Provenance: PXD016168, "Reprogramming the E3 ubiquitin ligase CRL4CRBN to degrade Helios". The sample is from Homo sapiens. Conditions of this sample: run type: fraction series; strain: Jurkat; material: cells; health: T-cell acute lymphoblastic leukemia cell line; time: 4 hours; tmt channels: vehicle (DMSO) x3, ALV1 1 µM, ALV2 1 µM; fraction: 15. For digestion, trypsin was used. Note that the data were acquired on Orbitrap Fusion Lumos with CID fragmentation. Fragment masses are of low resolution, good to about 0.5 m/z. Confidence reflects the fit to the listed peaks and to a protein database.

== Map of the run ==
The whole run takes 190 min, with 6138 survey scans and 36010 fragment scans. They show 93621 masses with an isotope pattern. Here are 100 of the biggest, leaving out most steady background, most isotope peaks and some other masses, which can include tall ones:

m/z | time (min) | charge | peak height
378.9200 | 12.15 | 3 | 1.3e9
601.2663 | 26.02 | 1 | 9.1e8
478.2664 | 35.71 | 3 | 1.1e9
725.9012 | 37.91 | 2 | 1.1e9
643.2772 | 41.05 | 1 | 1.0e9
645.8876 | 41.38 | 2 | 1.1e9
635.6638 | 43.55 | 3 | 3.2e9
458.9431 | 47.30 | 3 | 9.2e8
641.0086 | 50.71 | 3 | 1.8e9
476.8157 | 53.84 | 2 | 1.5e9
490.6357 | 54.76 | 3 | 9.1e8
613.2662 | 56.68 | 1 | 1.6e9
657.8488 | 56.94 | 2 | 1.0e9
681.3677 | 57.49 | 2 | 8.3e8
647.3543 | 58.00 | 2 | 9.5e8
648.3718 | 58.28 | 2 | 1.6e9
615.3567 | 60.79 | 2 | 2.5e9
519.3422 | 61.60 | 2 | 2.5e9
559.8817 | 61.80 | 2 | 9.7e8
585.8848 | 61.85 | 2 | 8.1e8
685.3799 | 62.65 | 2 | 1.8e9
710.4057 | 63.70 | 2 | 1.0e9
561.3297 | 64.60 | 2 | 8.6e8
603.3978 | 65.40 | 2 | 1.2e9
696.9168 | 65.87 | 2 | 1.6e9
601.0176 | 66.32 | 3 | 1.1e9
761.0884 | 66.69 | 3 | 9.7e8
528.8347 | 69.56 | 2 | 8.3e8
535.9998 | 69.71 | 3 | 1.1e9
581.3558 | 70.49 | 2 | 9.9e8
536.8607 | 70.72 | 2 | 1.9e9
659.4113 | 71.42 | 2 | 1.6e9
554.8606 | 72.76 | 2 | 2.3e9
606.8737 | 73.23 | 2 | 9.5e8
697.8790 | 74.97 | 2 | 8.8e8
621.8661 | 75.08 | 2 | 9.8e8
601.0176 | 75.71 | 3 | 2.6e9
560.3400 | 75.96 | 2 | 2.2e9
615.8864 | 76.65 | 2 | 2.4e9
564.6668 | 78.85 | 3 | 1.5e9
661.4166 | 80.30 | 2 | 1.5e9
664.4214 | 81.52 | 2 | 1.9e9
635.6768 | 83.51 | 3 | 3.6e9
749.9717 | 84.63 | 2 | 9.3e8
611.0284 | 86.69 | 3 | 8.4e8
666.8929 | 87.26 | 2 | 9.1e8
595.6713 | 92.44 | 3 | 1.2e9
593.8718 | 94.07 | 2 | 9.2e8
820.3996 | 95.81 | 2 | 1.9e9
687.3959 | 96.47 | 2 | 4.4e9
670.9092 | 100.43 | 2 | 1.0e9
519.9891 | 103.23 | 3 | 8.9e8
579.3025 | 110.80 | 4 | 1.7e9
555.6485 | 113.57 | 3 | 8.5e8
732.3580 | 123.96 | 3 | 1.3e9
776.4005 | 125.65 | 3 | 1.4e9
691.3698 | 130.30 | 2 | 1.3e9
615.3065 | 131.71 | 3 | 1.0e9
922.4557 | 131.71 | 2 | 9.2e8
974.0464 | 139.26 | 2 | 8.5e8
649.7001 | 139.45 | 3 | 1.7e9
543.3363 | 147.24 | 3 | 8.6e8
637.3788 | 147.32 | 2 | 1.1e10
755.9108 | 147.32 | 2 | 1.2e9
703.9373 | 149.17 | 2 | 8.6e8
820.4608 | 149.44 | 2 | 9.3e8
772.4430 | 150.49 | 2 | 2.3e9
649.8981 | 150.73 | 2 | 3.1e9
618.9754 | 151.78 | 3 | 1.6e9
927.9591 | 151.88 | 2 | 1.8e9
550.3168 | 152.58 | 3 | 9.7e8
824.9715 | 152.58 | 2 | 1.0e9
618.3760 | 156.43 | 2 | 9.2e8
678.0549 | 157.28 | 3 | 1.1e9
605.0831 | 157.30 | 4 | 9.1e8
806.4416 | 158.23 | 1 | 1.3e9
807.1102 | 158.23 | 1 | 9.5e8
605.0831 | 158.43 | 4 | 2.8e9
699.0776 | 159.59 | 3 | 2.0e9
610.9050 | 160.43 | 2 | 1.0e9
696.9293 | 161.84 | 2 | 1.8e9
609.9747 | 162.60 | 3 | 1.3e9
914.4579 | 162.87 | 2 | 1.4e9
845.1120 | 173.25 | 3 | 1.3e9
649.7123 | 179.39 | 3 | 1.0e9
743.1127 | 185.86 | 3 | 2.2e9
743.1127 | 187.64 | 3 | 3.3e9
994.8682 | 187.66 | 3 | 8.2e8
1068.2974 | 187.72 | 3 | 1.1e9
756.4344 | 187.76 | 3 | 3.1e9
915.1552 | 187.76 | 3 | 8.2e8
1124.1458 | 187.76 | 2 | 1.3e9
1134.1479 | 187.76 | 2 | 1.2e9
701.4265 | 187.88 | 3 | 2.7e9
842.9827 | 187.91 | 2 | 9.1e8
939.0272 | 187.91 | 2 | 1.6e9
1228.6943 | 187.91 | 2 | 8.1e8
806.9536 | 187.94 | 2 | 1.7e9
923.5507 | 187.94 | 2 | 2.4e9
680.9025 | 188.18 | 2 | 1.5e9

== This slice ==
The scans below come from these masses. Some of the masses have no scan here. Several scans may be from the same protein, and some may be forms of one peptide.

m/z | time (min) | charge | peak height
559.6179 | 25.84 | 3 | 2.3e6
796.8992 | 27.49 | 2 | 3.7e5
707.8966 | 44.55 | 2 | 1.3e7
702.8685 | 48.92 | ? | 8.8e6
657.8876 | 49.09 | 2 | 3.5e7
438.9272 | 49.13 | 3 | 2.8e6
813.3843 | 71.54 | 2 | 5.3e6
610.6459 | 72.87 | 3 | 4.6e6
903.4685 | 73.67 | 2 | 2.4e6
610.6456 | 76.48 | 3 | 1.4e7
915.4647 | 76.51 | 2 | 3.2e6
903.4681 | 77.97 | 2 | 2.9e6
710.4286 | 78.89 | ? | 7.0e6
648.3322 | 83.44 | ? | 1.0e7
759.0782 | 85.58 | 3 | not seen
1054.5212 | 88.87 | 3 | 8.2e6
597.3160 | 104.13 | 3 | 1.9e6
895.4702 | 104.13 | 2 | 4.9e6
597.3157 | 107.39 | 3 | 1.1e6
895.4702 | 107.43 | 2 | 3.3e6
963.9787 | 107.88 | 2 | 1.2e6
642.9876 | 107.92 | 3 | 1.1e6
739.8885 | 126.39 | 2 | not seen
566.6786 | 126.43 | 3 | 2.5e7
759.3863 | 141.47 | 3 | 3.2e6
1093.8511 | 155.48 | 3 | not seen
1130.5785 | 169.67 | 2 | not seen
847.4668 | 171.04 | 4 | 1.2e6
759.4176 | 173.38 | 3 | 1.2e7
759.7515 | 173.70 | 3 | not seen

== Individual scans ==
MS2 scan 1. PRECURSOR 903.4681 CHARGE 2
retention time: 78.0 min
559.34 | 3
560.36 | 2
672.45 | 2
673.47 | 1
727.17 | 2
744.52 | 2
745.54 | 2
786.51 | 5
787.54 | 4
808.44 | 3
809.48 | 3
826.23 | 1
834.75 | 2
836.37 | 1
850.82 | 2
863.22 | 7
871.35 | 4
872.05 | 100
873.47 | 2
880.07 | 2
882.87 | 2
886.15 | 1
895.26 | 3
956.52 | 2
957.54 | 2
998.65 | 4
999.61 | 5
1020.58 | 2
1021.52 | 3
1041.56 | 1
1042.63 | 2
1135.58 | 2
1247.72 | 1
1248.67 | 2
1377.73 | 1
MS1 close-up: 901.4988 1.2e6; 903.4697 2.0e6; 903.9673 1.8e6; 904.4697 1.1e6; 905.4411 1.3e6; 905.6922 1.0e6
Peak labels: b3 559.34, b4 672.45, b4 isotope 673.47, b5 786.51, y7 808.44, b7 998.65, y9 1020.58
ID: (tmt)-SLELNPN(deam)NSTAM(ox)LR (prob. 60%)
From: Protein SGT1 homolog (SUGT1, Q9Y2Z0), if the peptide is right

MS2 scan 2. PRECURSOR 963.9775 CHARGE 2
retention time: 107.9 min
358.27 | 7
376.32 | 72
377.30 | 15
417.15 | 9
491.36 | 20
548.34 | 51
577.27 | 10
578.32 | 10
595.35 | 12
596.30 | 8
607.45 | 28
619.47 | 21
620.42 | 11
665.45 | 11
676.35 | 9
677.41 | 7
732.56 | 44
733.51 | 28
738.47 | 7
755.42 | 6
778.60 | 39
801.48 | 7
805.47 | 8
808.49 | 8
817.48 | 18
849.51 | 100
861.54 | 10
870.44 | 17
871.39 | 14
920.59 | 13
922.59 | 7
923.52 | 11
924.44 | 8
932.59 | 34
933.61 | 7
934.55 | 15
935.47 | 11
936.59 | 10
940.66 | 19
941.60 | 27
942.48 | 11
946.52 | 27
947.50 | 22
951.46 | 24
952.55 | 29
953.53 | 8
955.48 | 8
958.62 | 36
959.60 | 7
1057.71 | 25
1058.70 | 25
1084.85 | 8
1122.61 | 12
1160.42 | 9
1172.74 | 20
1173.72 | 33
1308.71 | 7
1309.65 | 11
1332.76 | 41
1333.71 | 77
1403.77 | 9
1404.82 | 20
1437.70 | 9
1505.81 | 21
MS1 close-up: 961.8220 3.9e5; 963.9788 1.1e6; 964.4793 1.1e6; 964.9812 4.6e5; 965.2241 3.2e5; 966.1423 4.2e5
Peak labels: y1-H2O 358.27, y1 376.32, y1 isotope 377.30, y2 491.36, b5-H2O 577.27, b5 595.35, y3 619.47, y3 isotope 620.42, y4 732.56, b6-NH3 738.47, b6 755.42, y5 861.54, b7 870.44, y6-H2O 940.66, y6-NH3 941.60, y6-NH3 isotope 942.48, b8-H2O 951.46, b8-NH3 952.55, b8-NH3 isotope 953.53, y6 958.62, y6 isotope 959.60, y7 1057.71, y8 1172.74, b11 1308.71, y9 1332.76, y10 1403.77
ID: FFQTAC(cam)DVPELQDK(tmt) (prob. 99%)
From: Ras GTPase-activating-like protein IQGAP1 (IQGAP1, P46940)

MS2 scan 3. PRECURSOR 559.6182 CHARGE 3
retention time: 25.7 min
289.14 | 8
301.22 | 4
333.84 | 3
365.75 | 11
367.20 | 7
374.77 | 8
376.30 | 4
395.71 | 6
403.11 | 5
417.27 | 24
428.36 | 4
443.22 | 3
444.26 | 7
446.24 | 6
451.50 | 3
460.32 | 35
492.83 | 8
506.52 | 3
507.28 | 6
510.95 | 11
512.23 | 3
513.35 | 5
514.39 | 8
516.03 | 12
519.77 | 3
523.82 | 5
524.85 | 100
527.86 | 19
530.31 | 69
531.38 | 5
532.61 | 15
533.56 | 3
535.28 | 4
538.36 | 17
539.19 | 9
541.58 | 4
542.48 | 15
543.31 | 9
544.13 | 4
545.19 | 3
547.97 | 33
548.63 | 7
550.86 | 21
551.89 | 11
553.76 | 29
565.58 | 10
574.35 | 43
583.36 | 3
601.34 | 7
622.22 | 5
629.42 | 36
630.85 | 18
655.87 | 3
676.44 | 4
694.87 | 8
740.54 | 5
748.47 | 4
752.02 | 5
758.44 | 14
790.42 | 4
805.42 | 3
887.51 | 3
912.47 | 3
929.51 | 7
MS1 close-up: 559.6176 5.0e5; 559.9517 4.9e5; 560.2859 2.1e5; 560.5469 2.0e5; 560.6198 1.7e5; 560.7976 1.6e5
Peak labels: y2 289.14, b1 367.20, b4 2+ 374.77, y3 417.27, b6 2+ 460.32, b2 514.39, b7-H2O 2+ 516.03, b7 2+ 524.85, y4 530.31, y4 isotope 531.38, precursor-H2O 3+ 553.76, b8-H2O 2+ 565.58, b8 2+ 574.35, b3-H2O 583.36, b3 601.34, y5 629.42, b9 2+ 630.85, y11 2+ 655.87, b4 748.47, b11 2+ 752.02, y6 758.44, b5 805.42, y8 929.51
ID: (tmt)-HFSM(ox)GNEVLQNR (prob. 99%)
From: Vacuolar protein sorting-associated protein 16 homolog (VPS16, Q9H269)

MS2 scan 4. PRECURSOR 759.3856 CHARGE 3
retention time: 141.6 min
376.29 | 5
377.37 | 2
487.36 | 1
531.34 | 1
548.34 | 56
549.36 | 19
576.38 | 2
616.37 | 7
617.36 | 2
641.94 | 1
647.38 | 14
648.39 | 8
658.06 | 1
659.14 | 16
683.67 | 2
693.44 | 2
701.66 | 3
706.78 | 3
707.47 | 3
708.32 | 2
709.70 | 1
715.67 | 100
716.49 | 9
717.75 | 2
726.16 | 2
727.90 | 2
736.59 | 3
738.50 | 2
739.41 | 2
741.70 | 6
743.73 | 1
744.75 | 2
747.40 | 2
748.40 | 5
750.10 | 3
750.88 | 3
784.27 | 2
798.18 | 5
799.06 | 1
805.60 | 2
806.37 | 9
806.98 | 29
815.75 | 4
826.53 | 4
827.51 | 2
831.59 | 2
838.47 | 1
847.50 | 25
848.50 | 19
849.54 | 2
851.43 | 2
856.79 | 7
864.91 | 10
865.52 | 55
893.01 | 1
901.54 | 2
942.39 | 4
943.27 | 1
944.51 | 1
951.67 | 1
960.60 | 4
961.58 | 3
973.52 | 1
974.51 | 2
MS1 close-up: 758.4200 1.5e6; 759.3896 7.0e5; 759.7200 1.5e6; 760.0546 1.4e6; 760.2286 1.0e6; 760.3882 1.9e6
Peak labels: y4 548.34, y4 isotope 549.36, b3 616.37, b3 isotope 617.36, y5 647.38, y5 isotope 648.39, b9 2+ 659.14, b10 2+ 715.67, b12-H2O 2+ 806.37, b5 826.53, b5 isotope 827.51, y7 847.50, b13 2+ 864.91, y8 960.60, y8 isotope 961.58
ID: (tmt)-EQEPIM(ox)DNNISLVPFER (prob. 99%)
From: Zinc finger protein Helios (IKZF2, Q9UKS7)

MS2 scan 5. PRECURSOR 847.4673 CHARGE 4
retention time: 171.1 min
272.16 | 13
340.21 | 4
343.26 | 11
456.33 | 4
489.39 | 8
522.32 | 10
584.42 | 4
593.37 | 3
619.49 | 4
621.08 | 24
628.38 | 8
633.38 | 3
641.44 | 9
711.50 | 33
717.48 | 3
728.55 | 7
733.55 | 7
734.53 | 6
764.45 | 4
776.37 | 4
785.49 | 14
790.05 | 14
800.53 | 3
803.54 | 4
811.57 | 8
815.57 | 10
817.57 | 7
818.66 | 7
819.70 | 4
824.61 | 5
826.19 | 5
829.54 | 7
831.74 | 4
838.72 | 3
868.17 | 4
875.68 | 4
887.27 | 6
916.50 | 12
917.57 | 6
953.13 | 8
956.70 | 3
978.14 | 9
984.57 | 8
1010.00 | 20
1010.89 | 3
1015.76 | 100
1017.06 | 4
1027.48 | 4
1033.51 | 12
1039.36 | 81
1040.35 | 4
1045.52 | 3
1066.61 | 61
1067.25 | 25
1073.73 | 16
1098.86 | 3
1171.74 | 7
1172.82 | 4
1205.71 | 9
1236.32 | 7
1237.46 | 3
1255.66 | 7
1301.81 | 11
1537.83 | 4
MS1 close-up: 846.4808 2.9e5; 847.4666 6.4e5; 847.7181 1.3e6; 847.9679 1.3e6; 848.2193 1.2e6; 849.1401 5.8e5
Peak labels: y2 272.16, y3 343.26, y4 456.33, y5 584.42, b9 2+ 621.08, b4 628.38, y6 641.44, y7-NH3 or b18 3+ 711.50, y7 728.55, b11 2+ 733.55, y8 785.49, b12 2+ 790.05, a6 815.57, b13 2+ 818.66, y9 916.50, b16 2+ 953.13, b7 956.70, b17 2+ 1010.00, y10-H2O 1027.48, y10 1045.52, b18 2+ or b8-H2O 1066.61, b20 2+ 1171.74, b21 2+ 1236.32, y12 1255.66, b22 2+ 1301.81
ID: (tmt)-PTLSNTIQRPQLGPTANLPLEMGSGQLAPR (prob. 99%)
From: Aryl hydrocarbon receptor nuclear translocator (ARNT, P27540)

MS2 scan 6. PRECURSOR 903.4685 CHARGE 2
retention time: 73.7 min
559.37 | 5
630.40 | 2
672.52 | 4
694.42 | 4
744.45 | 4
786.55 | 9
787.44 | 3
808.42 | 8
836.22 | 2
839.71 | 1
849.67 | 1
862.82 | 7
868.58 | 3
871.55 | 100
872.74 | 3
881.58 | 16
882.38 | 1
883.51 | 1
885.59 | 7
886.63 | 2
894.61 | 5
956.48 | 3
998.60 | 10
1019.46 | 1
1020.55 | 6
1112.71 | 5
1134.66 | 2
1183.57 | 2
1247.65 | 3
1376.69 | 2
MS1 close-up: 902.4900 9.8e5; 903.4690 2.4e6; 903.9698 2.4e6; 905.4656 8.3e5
Peak labels: b3 559.37, b4 672.52, y6 694.42, b5 786.55, b5 isotope 787.44, y7 808.42, precursor-H2O 2+ 894.61, b7 998.60, y9 1020.55, b8 1112.71, y10 1134.66, y11 1247.65
ID: (tmt)-SLELNPN(deam)NSTAM(ox)LR (prob. 90%)
From: Protein SGT1 homolog (SUGT1, Q9Y2Z0)

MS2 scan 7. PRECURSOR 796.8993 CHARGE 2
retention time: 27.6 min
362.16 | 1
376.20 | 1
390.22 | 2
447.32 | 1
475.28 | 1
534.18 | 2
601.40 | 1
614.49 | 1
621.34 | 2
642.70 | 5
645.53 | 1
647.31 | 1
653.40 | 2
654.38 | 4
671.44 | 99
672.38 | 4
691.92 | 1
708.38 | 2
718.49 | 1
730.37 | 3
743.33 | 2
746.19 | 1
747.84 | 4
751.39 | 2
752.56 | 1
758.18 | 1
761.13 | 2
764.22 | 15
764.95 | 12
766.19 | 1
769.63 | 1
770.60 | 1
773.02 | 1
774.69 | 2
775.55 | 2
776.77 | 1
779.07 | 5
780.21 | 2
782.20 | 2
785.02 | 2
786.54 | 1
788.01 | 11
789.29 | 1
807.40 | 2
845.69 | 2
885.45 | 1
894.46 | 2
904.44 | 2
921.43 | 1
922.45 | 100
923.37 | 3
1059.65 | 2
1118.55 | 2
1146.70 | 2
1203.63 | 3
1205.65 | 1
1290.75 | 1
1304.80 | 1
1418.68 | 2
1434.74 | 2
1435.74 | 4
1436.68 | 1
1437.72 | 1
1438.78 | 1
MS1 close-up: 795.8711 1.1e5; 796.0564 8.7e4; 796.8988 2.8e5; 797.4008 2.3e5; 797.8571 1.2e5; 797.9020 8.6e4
Peak labels: b1 390.22, y6-H2O 653.40, y6-NH3 654.38, y6 671.44, y6 isotope 672.38, b5 708.38, precursor-H2O 2+ 788.01, b7-H2O 904.44, b7 922.45, b7 isotope 923.37, b9 1118.55, y12 1203.63, b12 1418.68
ID: (tmt)-C(cam)GSSSVDPVSVNR (prob. 99%)
From: Aryl hydrocarbon receptor nuclear translocator (ARNT, P27540)

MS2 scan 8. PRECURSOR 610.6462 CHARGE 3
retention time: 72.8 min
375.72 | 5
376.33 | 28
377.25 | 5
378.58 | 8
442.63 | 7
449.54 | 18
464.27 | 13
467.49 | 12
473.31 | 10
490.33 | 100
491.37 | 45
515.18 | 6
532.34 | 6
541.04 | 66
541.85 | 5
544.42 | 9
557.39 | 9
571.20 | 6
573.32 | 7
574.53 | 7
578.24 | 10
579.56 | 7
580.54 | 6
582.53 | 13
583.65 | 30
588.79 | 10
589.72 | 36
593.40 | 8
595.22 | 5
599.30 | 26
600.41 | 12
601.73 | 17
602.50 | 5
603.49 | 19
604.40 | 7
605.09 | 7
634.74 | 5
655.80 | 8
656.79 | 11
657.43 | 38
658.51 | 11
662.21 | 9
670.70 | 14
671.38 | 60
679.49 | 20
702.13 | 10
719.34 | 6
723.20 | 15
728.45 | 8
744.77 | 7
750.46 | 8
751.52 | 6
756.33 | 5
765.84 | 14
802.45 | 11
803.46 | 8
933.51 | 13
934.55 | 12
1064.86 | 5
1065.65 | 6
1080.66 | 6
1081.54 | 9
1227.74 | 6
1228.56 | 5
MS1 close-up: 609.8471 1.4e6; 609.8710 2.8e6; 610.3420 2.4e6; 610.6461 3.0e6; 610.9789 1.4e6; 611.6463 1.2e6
Peak labels: y4 2+ 375.72, y1 376.33, y1 isotope 377.25, y5 2+ 449.54, b6 2+ 467.49, y2-NH3 473.31, y2 490.33, b7 2+ 541.04, y3 603.49, y3 isotope 604.40, b9 2+ 670.70, y4 750.46, b5 802.45, b6 933.51, b7 1080.66
ID: (tmt)-EQLSDMM(ox)M(ox)INK(tmt) (prob. 98%)
From: Ras GTPase-activating-like protein IQGAP1 (IQGAP1, P46940)

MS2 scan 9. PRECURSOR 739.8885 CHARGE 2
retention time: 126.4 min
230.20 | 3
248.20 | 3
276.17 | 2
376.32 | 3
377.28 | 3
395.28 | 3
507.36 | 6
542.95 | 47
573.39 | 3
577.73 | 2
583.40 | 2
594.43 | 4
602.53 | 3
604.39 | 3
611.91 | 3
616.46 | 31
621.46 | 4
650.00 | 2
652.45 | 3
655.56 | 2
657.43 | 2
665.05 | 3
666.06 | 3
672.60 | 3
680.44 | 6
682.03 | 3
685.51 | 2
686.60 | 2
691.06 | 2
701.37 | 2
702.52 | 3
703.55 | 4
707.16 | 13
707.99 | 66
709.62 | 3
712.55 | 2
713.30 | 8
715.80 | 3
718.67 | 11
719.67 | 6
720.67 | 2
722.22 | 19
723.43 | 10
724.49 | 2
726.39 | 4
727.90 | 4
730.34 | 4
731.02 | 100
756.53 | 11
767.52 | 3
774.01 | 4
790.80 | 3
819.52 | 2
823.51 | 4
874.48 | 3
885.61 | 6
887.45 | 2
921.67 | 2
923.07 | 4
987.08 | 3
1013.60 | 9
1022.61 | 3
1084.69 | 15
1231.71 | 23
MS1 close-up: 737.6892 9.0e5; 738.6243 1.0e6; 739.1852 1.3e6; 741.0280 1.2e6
Peak labels: y2-H2O 230.20, y2 248.20, y3-H2O 377.28, y3 395.28, y5 594.43, b4 657.43, y6 723.43, y6 isotope 724.49, precursor-H2O 2+ 731.02, b5 756.53, b6 885.61, b7 1013.60, b8 1084.69, b9 1231.71
ID: (tmt)-EAINVEQAFQT (prob. 99%)
From: Ras-related protein Rab-7a (RAB7A, P51149)

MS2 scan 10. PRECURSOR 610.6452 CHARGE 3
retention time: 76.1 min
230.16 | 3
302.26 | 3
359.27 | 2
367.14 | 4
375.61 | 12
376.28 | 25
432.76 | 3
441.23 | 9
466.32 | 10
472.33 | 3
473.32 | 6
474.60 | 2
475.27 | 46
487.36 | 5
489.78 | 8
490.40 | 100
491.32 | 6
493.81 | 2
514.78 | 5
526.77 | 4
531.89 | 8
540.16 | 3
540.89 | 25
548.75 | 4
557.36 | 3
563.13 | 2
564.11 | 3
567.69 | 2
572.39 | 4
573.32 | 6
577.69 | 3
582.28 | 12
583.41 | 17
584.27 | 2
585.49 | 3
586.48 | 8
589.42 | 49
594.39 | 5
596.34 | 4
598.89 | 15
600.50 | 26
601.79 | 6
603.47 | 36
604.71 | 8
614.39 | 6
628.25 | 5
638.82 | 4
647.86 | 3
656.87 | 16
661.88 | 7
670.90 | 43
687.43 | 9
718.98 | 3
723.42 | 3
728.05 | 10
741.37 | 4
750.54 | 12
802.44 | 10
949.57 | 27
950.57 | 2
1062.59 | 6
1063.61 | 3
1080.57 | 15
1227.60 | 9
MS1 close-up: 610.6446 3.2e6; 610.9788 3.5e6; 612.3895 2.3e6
The same precursor as scan 8, but 3 min later. A modification may sit on another residue here, which would move the fragments between the two sites. Shared peaks include that scan's b5, b7, b7 2+, b9 2+, y1, y2, y3 and y4.
Peak labels: y3 2+ 302.26, b1 359.27, y1 376.28, y5 2+ 441.23, b6-H2O 2+ 466.32, y2-H2O 472.33, y2-NH3 473.32, b6 2+ 475.27, b2 487.36, y2 490.40, y2 isotope 491.32, y6 2+ 514.78, b7-H2O 2+ 531.89, b7 2+ 540.89, b3-NH3 583.41, b3-NH3 isotope 584.27, y3-H2O 585.49, y3-NH3 586.48, b3 600.50, y3 603.47, b8 2+ 614.39, b9-H2O 2+ 661.88, b9 2+ 670.90, b4 687.43, b10-H2O 2+ 718.98, b10 2+ 728.05, y4 750.54, b5 802.44, b6 949.57, b6 isotope 950.57, b7-H2O 1062.59, b7-H2O isotope 1063.61, b7 1080.57, b8 1227.60
ID: (tmt)-EQLSDM(ox)MM(ox)INK(tmt) (prob. 99%)
From: Ras GTPase-activating-like protein IQGAP1 (IQGAP1, P46940)

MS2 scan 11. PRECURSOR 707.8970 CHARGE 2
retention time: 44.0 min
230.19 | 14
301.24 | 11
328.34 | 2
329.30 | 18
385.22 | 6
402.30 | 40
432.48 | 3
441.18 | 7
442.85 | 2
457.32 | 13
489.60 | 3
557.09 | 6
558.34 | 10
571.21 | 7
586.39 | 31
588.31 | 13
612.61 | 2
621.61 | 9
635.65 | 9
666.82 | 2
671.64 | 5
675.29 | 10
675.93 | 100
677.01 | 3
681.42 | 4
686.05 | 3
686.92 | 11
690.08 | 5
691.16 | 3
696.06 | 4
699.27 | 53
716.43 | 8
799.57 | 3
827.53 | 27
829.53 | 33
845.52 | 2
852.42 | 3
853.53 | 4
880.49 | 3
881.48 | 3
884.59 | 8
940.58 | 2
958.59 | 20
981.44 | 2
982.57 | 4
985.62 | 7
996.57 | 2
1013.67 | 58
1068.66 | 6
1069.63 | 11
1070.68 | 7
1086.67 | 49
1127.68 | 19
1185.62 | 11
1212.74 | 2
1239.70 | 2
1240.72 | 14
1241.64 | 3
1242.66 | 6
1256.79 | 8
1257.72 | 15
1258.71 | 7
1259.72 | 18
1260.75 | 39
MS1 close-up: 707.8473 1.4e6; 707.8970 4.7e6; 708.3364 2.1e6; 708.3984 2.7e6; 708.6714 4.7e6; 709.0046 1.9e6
Peak labels: a1 301.24, y3-NH3 328.34, b1 329.30, y4-NH3 385.22, y4 402.30, b2 457.32, a3 558.34, b3 586.39, y6 588.31, b4-H2O 681.42, precursor-H2O 2+ 699.27, y7 716.43, a5 799.57, b5 827.53, y8 829.53, b6 884.59, y9-H2O 940.58, y9 958.59, a7 985.62, b7-NH3 996.57, b7 1013.67, y10-H2O 1068.66, y10-NH3 1069.63, y10 1086.67, b9 1127.68, a10 1212.74, b10 1240.72, b10 isotope 1241.64
ID: (tmt)-VQELQGEGGIR (prob. 99%)
From: Zinc finger protein Helios (IKZF2, Q9UKS7)

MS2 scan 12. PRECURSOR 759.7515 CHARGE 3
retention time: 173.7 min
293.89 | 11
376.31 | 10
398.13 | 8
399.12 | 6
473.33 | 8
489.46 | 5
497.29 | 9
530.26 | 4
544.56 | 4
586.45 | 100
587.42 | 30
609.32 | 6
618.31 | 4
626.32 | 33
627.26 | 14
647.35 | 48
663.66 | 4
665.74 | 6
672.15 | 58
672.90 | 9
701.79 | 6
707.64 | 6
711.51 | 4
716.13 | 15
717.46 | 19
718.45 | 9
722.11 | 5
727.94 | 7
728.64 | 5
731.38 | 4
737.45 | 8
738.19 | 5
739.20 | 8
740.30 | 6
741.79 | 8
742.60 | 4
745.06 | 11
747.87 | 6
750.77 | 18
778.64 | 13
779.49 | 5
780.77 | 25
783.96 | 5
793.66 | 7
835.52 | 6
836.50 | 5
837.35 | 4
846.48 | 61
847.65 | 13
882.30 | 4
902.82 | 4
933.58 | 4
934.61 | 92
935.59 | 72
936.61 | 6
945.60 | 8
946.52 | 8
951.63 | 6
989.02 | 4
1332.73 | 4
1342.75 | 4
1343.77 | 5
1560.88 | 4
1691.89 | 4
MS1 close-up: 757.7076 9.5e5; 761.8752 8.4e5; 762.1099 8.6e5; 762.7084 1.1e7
Peak labels: y3 2+ 293.89, y1 376.31, y6 2+ 473.33, y2 489.46, y3 586.45, y3 isotope 587.42, b4-H2O 647.35, y10 2+ 672.15, b12 2+ 716.13, y4 717.46, y4 isotope 718.45, y11 2+ 722.11, y12 2+ 750.77, b5 778.64, b5 isotope 779.49, b13 2+ 780.77, b6 835.52, y5 846.48, y5 isotope 847.65, b7 934.61, y6 945.60, b16 2+ 951.63, b11 1332.73, y10 1343.77, b13 1560.88, b14 1691.89
ID: (tmt)-SNSFIGVPN(deam)GEVEMPLK(tmt) (prob. 85%)
From: Isoform 3 of Tudor domain-containing protein 3 (TDRD3, Q9H7E2-3) (or a close relative)

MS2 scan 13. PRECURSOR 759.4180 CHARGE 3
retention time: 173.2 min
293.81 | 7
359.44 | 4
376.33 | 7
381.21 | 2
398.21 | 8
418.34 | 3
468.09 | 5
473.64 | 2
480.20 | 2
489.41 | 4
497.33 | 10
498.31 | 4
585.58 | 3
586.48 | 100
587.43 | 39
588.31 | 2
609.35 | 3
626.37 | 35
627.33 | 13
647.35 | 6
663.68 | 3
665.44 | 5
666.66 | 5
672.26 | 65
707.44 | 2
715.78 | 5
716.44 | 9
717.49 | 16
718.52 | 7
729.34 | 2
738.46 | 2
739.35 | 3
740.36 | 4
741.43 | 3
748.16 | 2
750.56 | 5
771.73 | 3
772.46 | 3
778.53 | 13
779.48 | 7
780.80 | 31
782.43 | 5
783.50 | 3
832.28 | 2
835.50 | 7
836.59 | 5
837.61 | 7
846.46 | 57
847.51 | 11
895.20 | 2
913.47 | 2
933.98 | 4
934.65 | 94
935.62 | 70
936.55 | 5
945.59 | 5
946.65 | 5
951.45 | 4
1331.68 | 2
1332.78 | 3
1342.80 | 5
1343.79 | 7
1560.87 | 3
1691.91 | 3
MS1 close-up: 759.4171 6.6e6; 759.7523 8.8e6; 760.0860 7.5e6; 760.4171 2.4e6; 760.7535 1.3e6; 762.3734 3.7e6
Against scan 12, this peptide measures about 1.00 Da lighter. Recurring here: scan 12's y1, y2, y3, y3 2+, y4, y5, y6 and y10 2+.
Peak labels: y3 2+ 293.81, y1 376.33, y2 489.41, y3 586.48, y3 isotope 587.43, b4-H2O 647.35, b4 665.44, y10 2+ 672.26, y4 717.49, y4 isotope 718.52, b5 778.53, b5 isotope 779.48, b13 2+ 780.80, b6 835.50, y5 846.46, y5 isotope 847.51, b7 934.65, b7 isotope 935.62, y6 945.59, b11 1331.68, y10 1342.80
ID: (tmt)-SNSFIGVPNGEVEMPLK(tmt) (prob. 99%)
From: Isoform 3 of Tudor domain-containing protein 3 (TDRD3, Q9H7E2-3) (or a close relative)

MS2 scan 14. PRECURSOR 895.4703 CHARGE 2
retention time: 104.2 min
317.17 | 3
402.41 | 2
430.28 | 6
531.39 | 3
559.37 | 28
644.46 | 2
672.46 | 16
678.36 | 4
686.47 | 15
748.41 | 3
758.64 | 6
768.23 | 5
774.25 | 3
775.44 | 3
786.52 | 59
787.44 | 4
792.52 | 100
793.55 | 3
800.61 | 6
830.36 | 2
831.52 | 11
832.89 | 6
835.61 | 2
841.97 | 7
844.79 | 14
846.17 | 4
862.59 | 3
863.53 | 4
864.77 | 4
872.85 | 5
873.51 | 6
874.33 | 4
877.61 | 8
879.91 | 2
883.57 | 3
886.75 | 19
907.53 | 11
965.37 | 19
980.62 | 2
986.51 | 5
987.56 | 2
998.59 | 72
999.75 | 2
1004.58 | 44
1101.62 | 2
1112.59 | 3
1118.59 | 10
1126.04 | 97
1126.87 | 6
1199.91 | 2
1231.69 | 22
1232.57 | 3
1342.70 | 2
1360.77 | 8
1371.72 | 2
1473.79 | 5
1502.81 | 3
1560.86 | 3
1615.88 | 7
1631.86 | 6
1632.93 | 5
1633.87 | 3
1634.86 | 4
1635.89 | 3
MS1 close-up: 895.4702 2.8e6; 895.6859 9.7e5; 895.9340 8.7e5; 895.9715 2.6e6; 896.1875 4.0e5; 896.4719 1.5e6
Compared with scan 6, the neutral mass is about 16.00 Da lighter. Recurring here: scan 6's b3, b4, b5, b7 and b8. Moved by the same mass: scan 6's y6 to 678.36, y7 to 792.52, y9 to 1004.58, y10 to 1118.59, y11 to 1231.69.
Peak labels: b1 317.17, b2 430.28, a3 531.39, b3 559.37, a4 644.46, b4 672.46, y6 678.36, a5 758.64, y7-NH3 775.44, b5 786.52, b5 isotope 787.44, y7 792.52, y7 isotope 793.55, b6 883.57, precursor-H2O 2+ 886.75, y8 907.53, b7-H2O 980.62, y9-H2O 986.51, b7 998.59, b7 isotope 999.75, y9 1004.58, y10-NH3 1101.62, b8 1112.59, y10 1118.59, y11 1231.69, y11 isotope 1232.57, y12-H2O 1342.70, y12 1360.77, b11 1371.72, y13 1473.79, b12 1502.81, b13 1615.88
ID: (tmt)-SLELNPN(deam)NSTAMLR (prob. 99%)
From: Protein SGT1 homolog (SUGT1, Q9Y2Z0)

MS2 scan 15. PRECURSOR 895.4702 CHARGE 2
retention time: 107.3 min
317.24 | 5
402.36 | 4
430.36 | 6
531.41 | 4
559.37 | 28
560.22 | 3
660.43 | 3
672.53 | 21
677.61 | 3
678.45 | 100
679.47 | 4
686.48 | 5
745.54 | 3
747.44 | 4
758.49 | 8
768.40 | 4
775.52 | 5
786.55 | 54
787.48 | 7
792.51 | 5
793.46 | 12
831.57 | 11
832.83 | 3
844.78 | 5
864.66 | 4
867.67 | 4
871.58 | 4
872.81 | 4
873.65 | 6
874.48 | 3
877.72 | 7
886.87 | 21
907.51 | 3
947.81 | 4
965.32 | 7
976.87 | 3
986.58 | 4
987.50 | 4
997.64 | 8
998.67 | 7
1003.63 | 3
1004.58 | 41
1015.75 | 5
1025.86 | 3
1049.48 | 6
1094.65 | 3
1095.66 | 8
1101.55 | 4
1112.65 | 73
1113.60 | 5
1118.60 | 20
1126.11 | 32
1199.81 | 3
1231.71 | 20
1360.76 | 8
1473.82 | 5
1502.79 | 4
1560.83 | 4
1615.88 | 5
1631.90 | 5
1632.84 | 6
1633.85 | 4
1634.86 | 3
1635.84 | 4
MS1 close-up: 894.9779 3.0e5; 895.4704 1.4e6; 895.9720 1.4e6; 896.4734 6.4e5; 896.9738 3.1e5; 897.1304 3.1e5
Same precursor as scan 14, but 3 min later. A modification may sit on another residue here, which would move the fragments between the two sites. Recurring here: scan 14's b13, y6, y8, y9, y10, y11, y12 and y13.
Peak labels: b1 317.24, b2 430.36, a3 531.41, b3 559.37, b3 isotope 560.22, y6-H2O 660.43, b4 672.53, y6 678.45, y6 isotope 679.47, a5 758.49, y7-H2O 775.52, b5 786.55, b5 isotope 787.48, y7 793.46, precursor-H2O 2+ 886.87, y8 907.51, y9-H2O 986.58, b7 997.64, y9 1004.58, b8-H2O 1094.65, b8-NH3 1095.66, y10-NH3 1101.55, b8 1112.65, b8 isotope 1113.60, y10 1118.60, b9 1199.81, y11 1231.71, y12 1360.76, y13 1473.82, b12 1502.79, b13 1615.88
ID: (tmt)-SLELNPNN(deam)STAMLR (prob. 98%)
From: Protein SGT1 homolog (SUGT1, Q9Y2Z0)

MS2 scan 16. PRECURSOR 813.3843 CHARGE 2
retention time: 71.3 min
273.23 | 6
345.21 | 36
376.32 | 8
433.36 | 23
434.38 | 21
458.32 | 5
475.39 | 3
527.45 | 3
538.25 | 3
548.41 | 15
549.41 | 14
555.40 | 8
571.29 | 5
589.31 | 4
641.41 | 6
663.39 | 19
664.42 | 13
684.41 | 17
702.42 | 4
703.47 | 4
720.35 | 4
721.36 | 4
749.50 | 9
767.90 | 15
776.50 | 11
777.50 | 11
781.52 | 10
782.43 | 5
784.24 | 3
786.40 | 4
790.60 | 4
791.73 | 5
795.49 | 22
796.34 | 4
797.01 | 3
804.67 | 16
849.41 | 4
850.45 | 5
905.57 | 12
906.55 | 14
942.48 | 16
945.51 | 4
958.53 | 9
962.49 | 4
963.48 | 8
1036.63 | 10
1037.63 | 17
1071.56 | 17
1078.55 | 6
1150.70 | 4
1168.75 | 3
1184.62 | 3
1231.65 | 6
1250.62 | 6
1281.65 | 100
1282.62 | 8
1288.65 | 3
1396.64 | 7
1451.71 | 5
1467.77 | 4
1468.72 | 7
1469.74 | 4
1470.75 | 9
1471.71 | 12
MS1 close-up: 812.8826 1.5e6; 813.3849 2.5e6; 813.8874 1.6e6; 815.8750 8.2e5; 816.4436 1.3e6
Peak labels: b1 345.21, a3 527.45, y4-NH3 538.25, y10 2+ 641.41, b4 684.41, precursor-H2O 2+ 804.67, y7 942.48, b6 958.53, b7 or y8 1071.56, y9 1184.62, b8 1231.65, y10 1281.65, y10 isotope 1282.62, b9 1288.65, b10 1451.71
ID: (tmt)-DPLEC(cam)NIC(cam)GYR (prob. 99%)
From: Zinc finger protein Helios (IKZF2, Q9UKS7)

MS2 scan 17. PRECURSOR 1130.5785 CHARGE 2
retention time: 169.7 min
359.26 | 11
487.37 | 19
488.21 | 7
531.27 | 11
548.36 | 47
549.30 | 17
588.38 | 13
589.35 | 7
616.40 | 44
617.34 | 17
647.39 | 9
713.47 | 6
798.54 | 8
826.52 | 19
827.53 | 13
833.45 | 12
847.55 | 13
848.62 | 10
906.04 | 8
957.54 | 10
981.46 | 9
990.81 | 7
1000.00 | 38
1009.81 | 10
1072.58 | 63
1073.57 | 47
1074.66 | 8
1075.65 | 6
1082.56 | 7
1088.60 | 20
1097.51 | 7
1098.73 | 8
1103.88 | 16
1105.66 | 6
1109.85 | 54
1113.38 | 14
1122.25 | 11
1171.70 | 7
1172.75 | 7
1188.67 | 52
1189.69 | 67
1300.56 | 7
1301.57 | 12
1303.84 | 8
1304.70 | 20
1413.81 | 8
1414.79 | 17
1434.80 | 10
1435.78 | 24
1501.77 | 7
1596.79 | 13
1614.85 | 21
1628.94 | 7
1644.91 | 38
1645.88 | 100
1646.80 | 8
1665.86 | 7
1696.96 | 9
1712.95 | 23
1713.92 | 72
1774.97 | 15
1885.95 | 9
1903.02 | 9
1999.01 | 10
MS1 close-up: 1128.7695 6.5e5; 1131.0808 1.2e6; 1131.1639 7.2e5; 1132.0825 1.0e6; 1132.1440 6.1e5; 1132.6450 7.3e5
Against scan 4, this peptide measures about 15.99 Da lighter. The peaks in common include scan 4's b3, b5, y4, y5 and y7.
Peak labels: b1 359.26, b2 487.37, b2 isotope 488.21, y4-NH3 531.27, y4 548.36, y4 isotope 549.30, a3 588.38, b3 616.40, b3 isotope 617.34, y5 647.39, b4 713.47, a5 798.54, b5 826.52, b5 isotope 827.53, y7 847.55, b6 957.54, b7 1072.58, b7 isotope 1073.57, y9 1074.66, y9 isotope 1075.65, y10-NH3 1171.70, y10 1188.67, b9 1300.56, y11 1303.84, b10 1413.81, y12 1434.80, b12-NH3 1596.79, y14 1644.91, b13 1712.95
ID: (tmt)-EQEPIMDNNISLVPFER (prob. 99%)
From: Zinc finger protein Helios (IKZF2, Q9UKS7)

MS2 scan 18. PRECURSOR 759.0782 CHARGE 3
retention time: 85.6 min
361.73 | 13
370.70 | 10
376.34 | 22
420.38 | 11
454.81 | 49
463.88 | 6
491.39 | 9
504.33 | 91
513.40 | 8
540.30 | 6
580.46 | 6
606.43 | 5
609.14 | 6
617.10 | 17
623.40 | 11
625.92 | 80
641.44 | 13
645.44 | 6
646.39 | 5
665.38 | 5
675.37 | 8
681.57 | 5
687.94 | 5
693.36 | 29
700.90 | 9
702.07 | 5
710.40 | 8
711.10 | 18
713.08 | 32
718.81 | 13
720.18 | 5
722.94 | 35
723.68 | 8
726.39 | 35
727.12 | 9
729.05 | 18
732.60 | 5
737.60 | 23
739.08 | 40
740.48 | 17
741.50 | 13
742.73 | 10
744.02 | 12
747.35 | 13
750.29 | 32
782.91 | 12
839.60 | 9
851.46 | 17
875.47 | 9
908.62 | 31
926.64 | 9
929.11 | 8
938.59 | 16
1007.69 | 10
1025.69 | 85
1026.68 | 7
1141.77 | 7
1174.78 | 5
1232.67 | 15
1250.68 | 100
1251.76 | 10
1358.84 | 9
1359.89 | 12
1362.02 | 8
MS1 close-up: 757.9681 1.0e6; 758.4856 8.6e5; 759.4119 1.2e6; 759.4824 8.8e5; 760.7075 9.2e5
Peak labels: y1 376.34, b7 2+ 420.38, b8 2+ 463.88, y2 491.39, b9-H2O 2+ 504.33, b9 2+ 513.40, y3 606.43, y10-H2O 2+ 617.10, b5-H2O 623.40, y10 2+ 625.92, b5 641.44, y11 2+ or y4-H2O 675.37, y4 693.36, b13 2+ 713.08, y12 2+ 718.81, b6 740.48, y5-NH3 or b14-H2O 2+ 747.35, b7 839.60, y6 851.46, b8-H2O 908.62, b8 926.64, y7 938.59, b9-H2O 1007.69, b9 1025.69, b9 isotope 1026.68, y10-H2O 1232.67, y10 1250.68, y10 isotope 1251.76
ID: (tmt)-APVGSVVSVPSQSSASS(fo)DK(tmt) (prob. 75%); else (tmt)-APVGSVVSVPSQSSAS(fo)SDK(tmt) (prob. 10%)
From: Arf-GAP domain and FG repeat-containing protein 1 (AGFG1, P52594)

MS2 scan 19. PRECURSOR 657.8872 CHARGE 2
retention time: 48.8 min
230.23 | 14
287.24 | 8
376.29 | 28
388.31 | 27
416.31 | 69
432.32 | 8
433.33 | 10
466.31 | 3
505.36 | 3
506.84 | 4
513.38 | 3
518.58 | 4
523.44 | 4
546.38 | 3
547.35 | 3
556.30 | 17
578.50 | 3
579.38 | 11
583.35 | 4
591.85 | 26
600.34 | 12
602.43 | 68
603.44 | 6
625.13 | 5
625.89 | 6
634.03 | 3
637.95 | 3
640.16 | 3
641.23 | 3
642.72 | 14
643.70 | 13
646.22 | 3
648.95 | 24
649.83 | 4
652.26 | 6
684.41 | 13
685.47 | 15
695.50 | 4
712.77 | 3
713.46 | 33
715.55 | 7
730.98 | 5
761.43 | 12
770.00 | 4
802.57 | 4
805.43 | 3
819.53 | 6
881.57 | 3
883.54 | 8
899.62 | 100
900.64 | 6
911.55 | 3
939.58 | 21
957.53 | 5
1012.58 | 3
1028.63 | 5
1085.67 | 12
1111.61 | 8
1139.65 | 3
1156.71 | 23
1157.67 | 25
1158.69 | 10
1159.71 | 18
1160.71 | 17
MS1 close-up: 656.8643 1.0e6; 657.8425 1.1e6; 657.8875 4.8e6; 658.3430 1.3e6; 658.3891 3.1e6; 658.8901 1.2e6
Peak labels: b1 287.24, y1 376.29, a2 388.31, b2 416.31, y2 505.36, b3 513.38, b4 600.34, y3 602.43, y3 isotope 603.44, precursor-H2O 2+ 648.95, a5 685.47, b5-H2O 695.50, b5 713.46, y4 715.55, y5 802.57, y6-H2O 881.57, y6 899.62, y6 isotope 900.64, a7 911.55, b7 939.58, y7 1028.63
ID: (tmt)-GEPSLPEK(tmt) (prob. 95%)
From: Tyrosine-protein phosphatase non-receptor type 1 (PTPN1, P18031)

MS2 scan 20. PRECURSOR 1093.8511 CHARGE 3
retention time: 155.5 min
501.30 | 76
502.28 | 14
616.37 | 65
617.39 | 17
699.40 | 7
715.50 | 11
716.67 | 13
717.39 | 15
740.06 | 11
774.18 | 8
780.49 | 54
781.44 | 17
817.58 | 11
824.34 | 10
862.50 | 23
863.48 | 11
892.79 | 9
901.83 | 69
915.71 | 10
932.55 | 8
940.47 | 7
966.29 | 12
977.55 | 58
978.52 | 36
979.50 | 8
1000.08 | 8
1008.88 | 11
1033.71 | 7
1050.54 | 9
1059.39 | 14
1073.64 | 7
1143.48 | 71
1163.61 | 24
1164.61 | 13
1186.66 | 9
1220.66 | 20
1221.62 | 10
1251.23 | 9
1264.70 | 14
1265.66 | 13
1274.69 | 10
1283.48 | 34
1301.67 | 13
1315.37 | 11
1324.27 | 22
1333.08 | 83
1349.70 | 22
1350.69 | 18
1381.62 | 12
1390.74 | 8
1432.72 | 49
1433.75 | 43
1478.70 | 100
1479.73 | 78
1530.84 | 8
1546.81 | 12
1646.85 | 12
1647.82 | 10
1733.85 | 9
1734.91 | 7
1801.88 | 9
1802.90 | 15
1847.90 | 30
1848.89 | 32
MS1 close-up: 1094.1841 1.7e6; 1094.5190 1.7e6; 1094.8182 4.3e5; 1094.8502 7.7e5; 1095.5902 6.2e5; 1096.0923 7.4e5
Peak labels: y4 501.30, y4 isotope 502.28, y5 616.37, y5 isotope 617.39, y6 715.50, b11 2+ 740.06, y13 2+ 774.18, b5 780.49, b5 isotope 781.44, y14 2+ 817.58, b13 2+ 824.34, y7 862.50, y7 isotope 863.48, y16 2+ 901.83, b15-H2O 2+ 915.71, y17 2+ 966.29, y8 977.55, b17 2+ 1008.88, b18 2+ 1059.39, b8-H2O 1073.64, y9 1163.61, y9 isotope 1164.61, b9 1220.66, b9 isotope 1221.62, y10 1264.70, y10 isotope 1265.66, b21 2+ 1283.48, b22 2+ 1333.08, b10 1349.70, b10 isotope 1350.69, y12 1432.72, y12 isotope 1433.75, b11 1478.70, b11 isotope 1479.73, y13 1546.81, b13 1646.85, b13 isotope 1647.82, b14 1733.85, b14 isotope 1734.91, y16 1801.88, b15 1847.90, b15 isotope 1848.89
ID: (tmt)-SQM(ox)STPTLEEEPASNPATWDFVDPTQR (prob. 99%)
From: Mediator of RNA polymerase II transcription subunit 13-like (MED13L, Q71F56)

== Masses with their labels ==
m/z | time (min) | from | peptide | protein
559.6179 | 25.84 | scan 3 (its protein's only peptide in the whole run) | (tmt)-HFSM(ox)GNEVLQNR | VPS16 (rests on one peptide)
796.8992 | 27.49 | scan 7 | (tmt)-C(cam)GSSSVDPVSVNR | ARNT
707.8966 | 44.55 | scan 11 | (tmt)-VQELQGEGGIR | IKZF2
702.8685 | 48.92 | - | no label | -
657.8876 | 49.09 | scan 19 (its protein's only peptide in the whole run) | (tmt)-GEPSLPEK(tmt) | PTPN1 (rests on one peptide)
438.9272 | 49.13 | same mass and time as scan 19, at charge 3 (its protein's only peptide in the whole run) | (tmt)-GEPSLPEK(tmt) | PTPN1 (rests on one peptide)
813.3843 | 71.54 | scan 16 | (tmt)-DPLEC(cam)NIC(cam)GYR | IKZF2
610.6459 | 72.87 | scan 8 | (tmt)-EQLSDMM(ox)M(ox)INK(tmt) | IQGAP1
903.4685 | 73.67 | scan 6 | (tmt)-SLELNPN(deam)NSTAM(ox)LR | SUGT1
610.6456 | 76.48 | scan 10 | (tmt)-EQLSDM(ox)MM(ox)INK(tmt) | IQGAP1
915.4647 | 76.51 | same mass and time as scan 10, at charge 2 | (tmt)-EQLSDM(ox)MM(ox)INK(tmt) | IQGAP1
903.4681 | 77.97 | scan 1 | (tmt)-SLELNPN(deam)NSTAM(ox)LR (uncertain) | SUGT1, if the peptide is right
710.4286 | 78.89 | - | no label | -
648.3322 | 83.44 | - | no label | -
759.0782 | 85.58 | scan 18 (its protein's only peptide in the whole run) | (tmt)-APVGSVVSVPSQSSASS(fo)DK(tmt) (site uncertain) | AGFG1 (rests on one peptide)
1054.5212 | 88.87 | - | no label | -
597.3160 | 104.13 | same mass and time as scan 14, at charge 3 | (tmt)-SLELNPN(deam)NSTAMLR | SUGT1
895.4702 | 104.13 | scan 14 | (tmt)-SLELNPN(deam)NSTAMLR | SUGT1
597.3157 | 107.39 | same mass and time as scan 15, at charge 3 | (tmt)-SLELNPNN(deam)STAMLR | SUGT1
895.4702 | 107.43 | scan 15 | (tmt)-SLELNPNN(deam)STAMLR | SUGT1
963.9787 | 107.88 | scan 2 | FFQTAC(cam)DVPELQDK(tmt) | IQGAP1
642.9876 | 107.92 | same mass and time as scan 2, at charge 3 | FFQTAC(cam)DVPELQDK(tmt) | IQGAP1
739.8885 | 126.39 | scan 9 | (tmt)-EAINVEQAFQT | RAB7A
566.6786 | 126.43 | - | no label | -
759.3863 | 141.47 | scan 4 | (tmt)-EQEPIM(ox)DNNISLVPFER | IKZF2
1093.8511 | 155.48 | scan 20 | (tmt)-SQM(ox)STPTLEEEPASNPATWDFVDPTQR | MED13L
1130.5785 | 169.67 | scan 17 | (tmt)-EQEPIMDNNISLVPFER | IKZF2
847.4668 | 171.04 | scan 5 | (tmt)-PTLSNTIQRPQLGPTANLPLEMGSGQLAPR | ARNT
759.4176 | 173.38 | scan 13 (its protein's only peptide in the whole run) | (tmt)-SNSFIGVPNGEVEMPLK(tmt) | TDRD3 (or a close relative) (rests on one peptide)
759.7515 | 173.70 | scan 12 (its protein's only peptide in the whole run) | (tmt)-SNSFIGVPN(deam)GEVEMPLK(tmt) | TDRD3 (or a close relative) (rests on one peptide)

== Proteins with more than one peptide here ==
- Scans 2, 8 and 10: 2 peptides of Ras GTPase-activating-like protein IQGAP1 (IQGAP1, P46940). These scans cover residues 943-953 and 1265-1278 of its 1657 residues.
- Scans 4, 11, 16 and 17: 3 peptides of Zinc finger protein Helios (IKZF2, Q9UKS7). These scans cover residues 96-106, 246-262 and 497-507 of its 526 residues.
- Scans 5 and 7: 2 peptides of Aryl hydrocarbon receptor nuclear translocator (ARNT, P27540). These scans cover residues 269-281 and 473-502 of its 789 residues.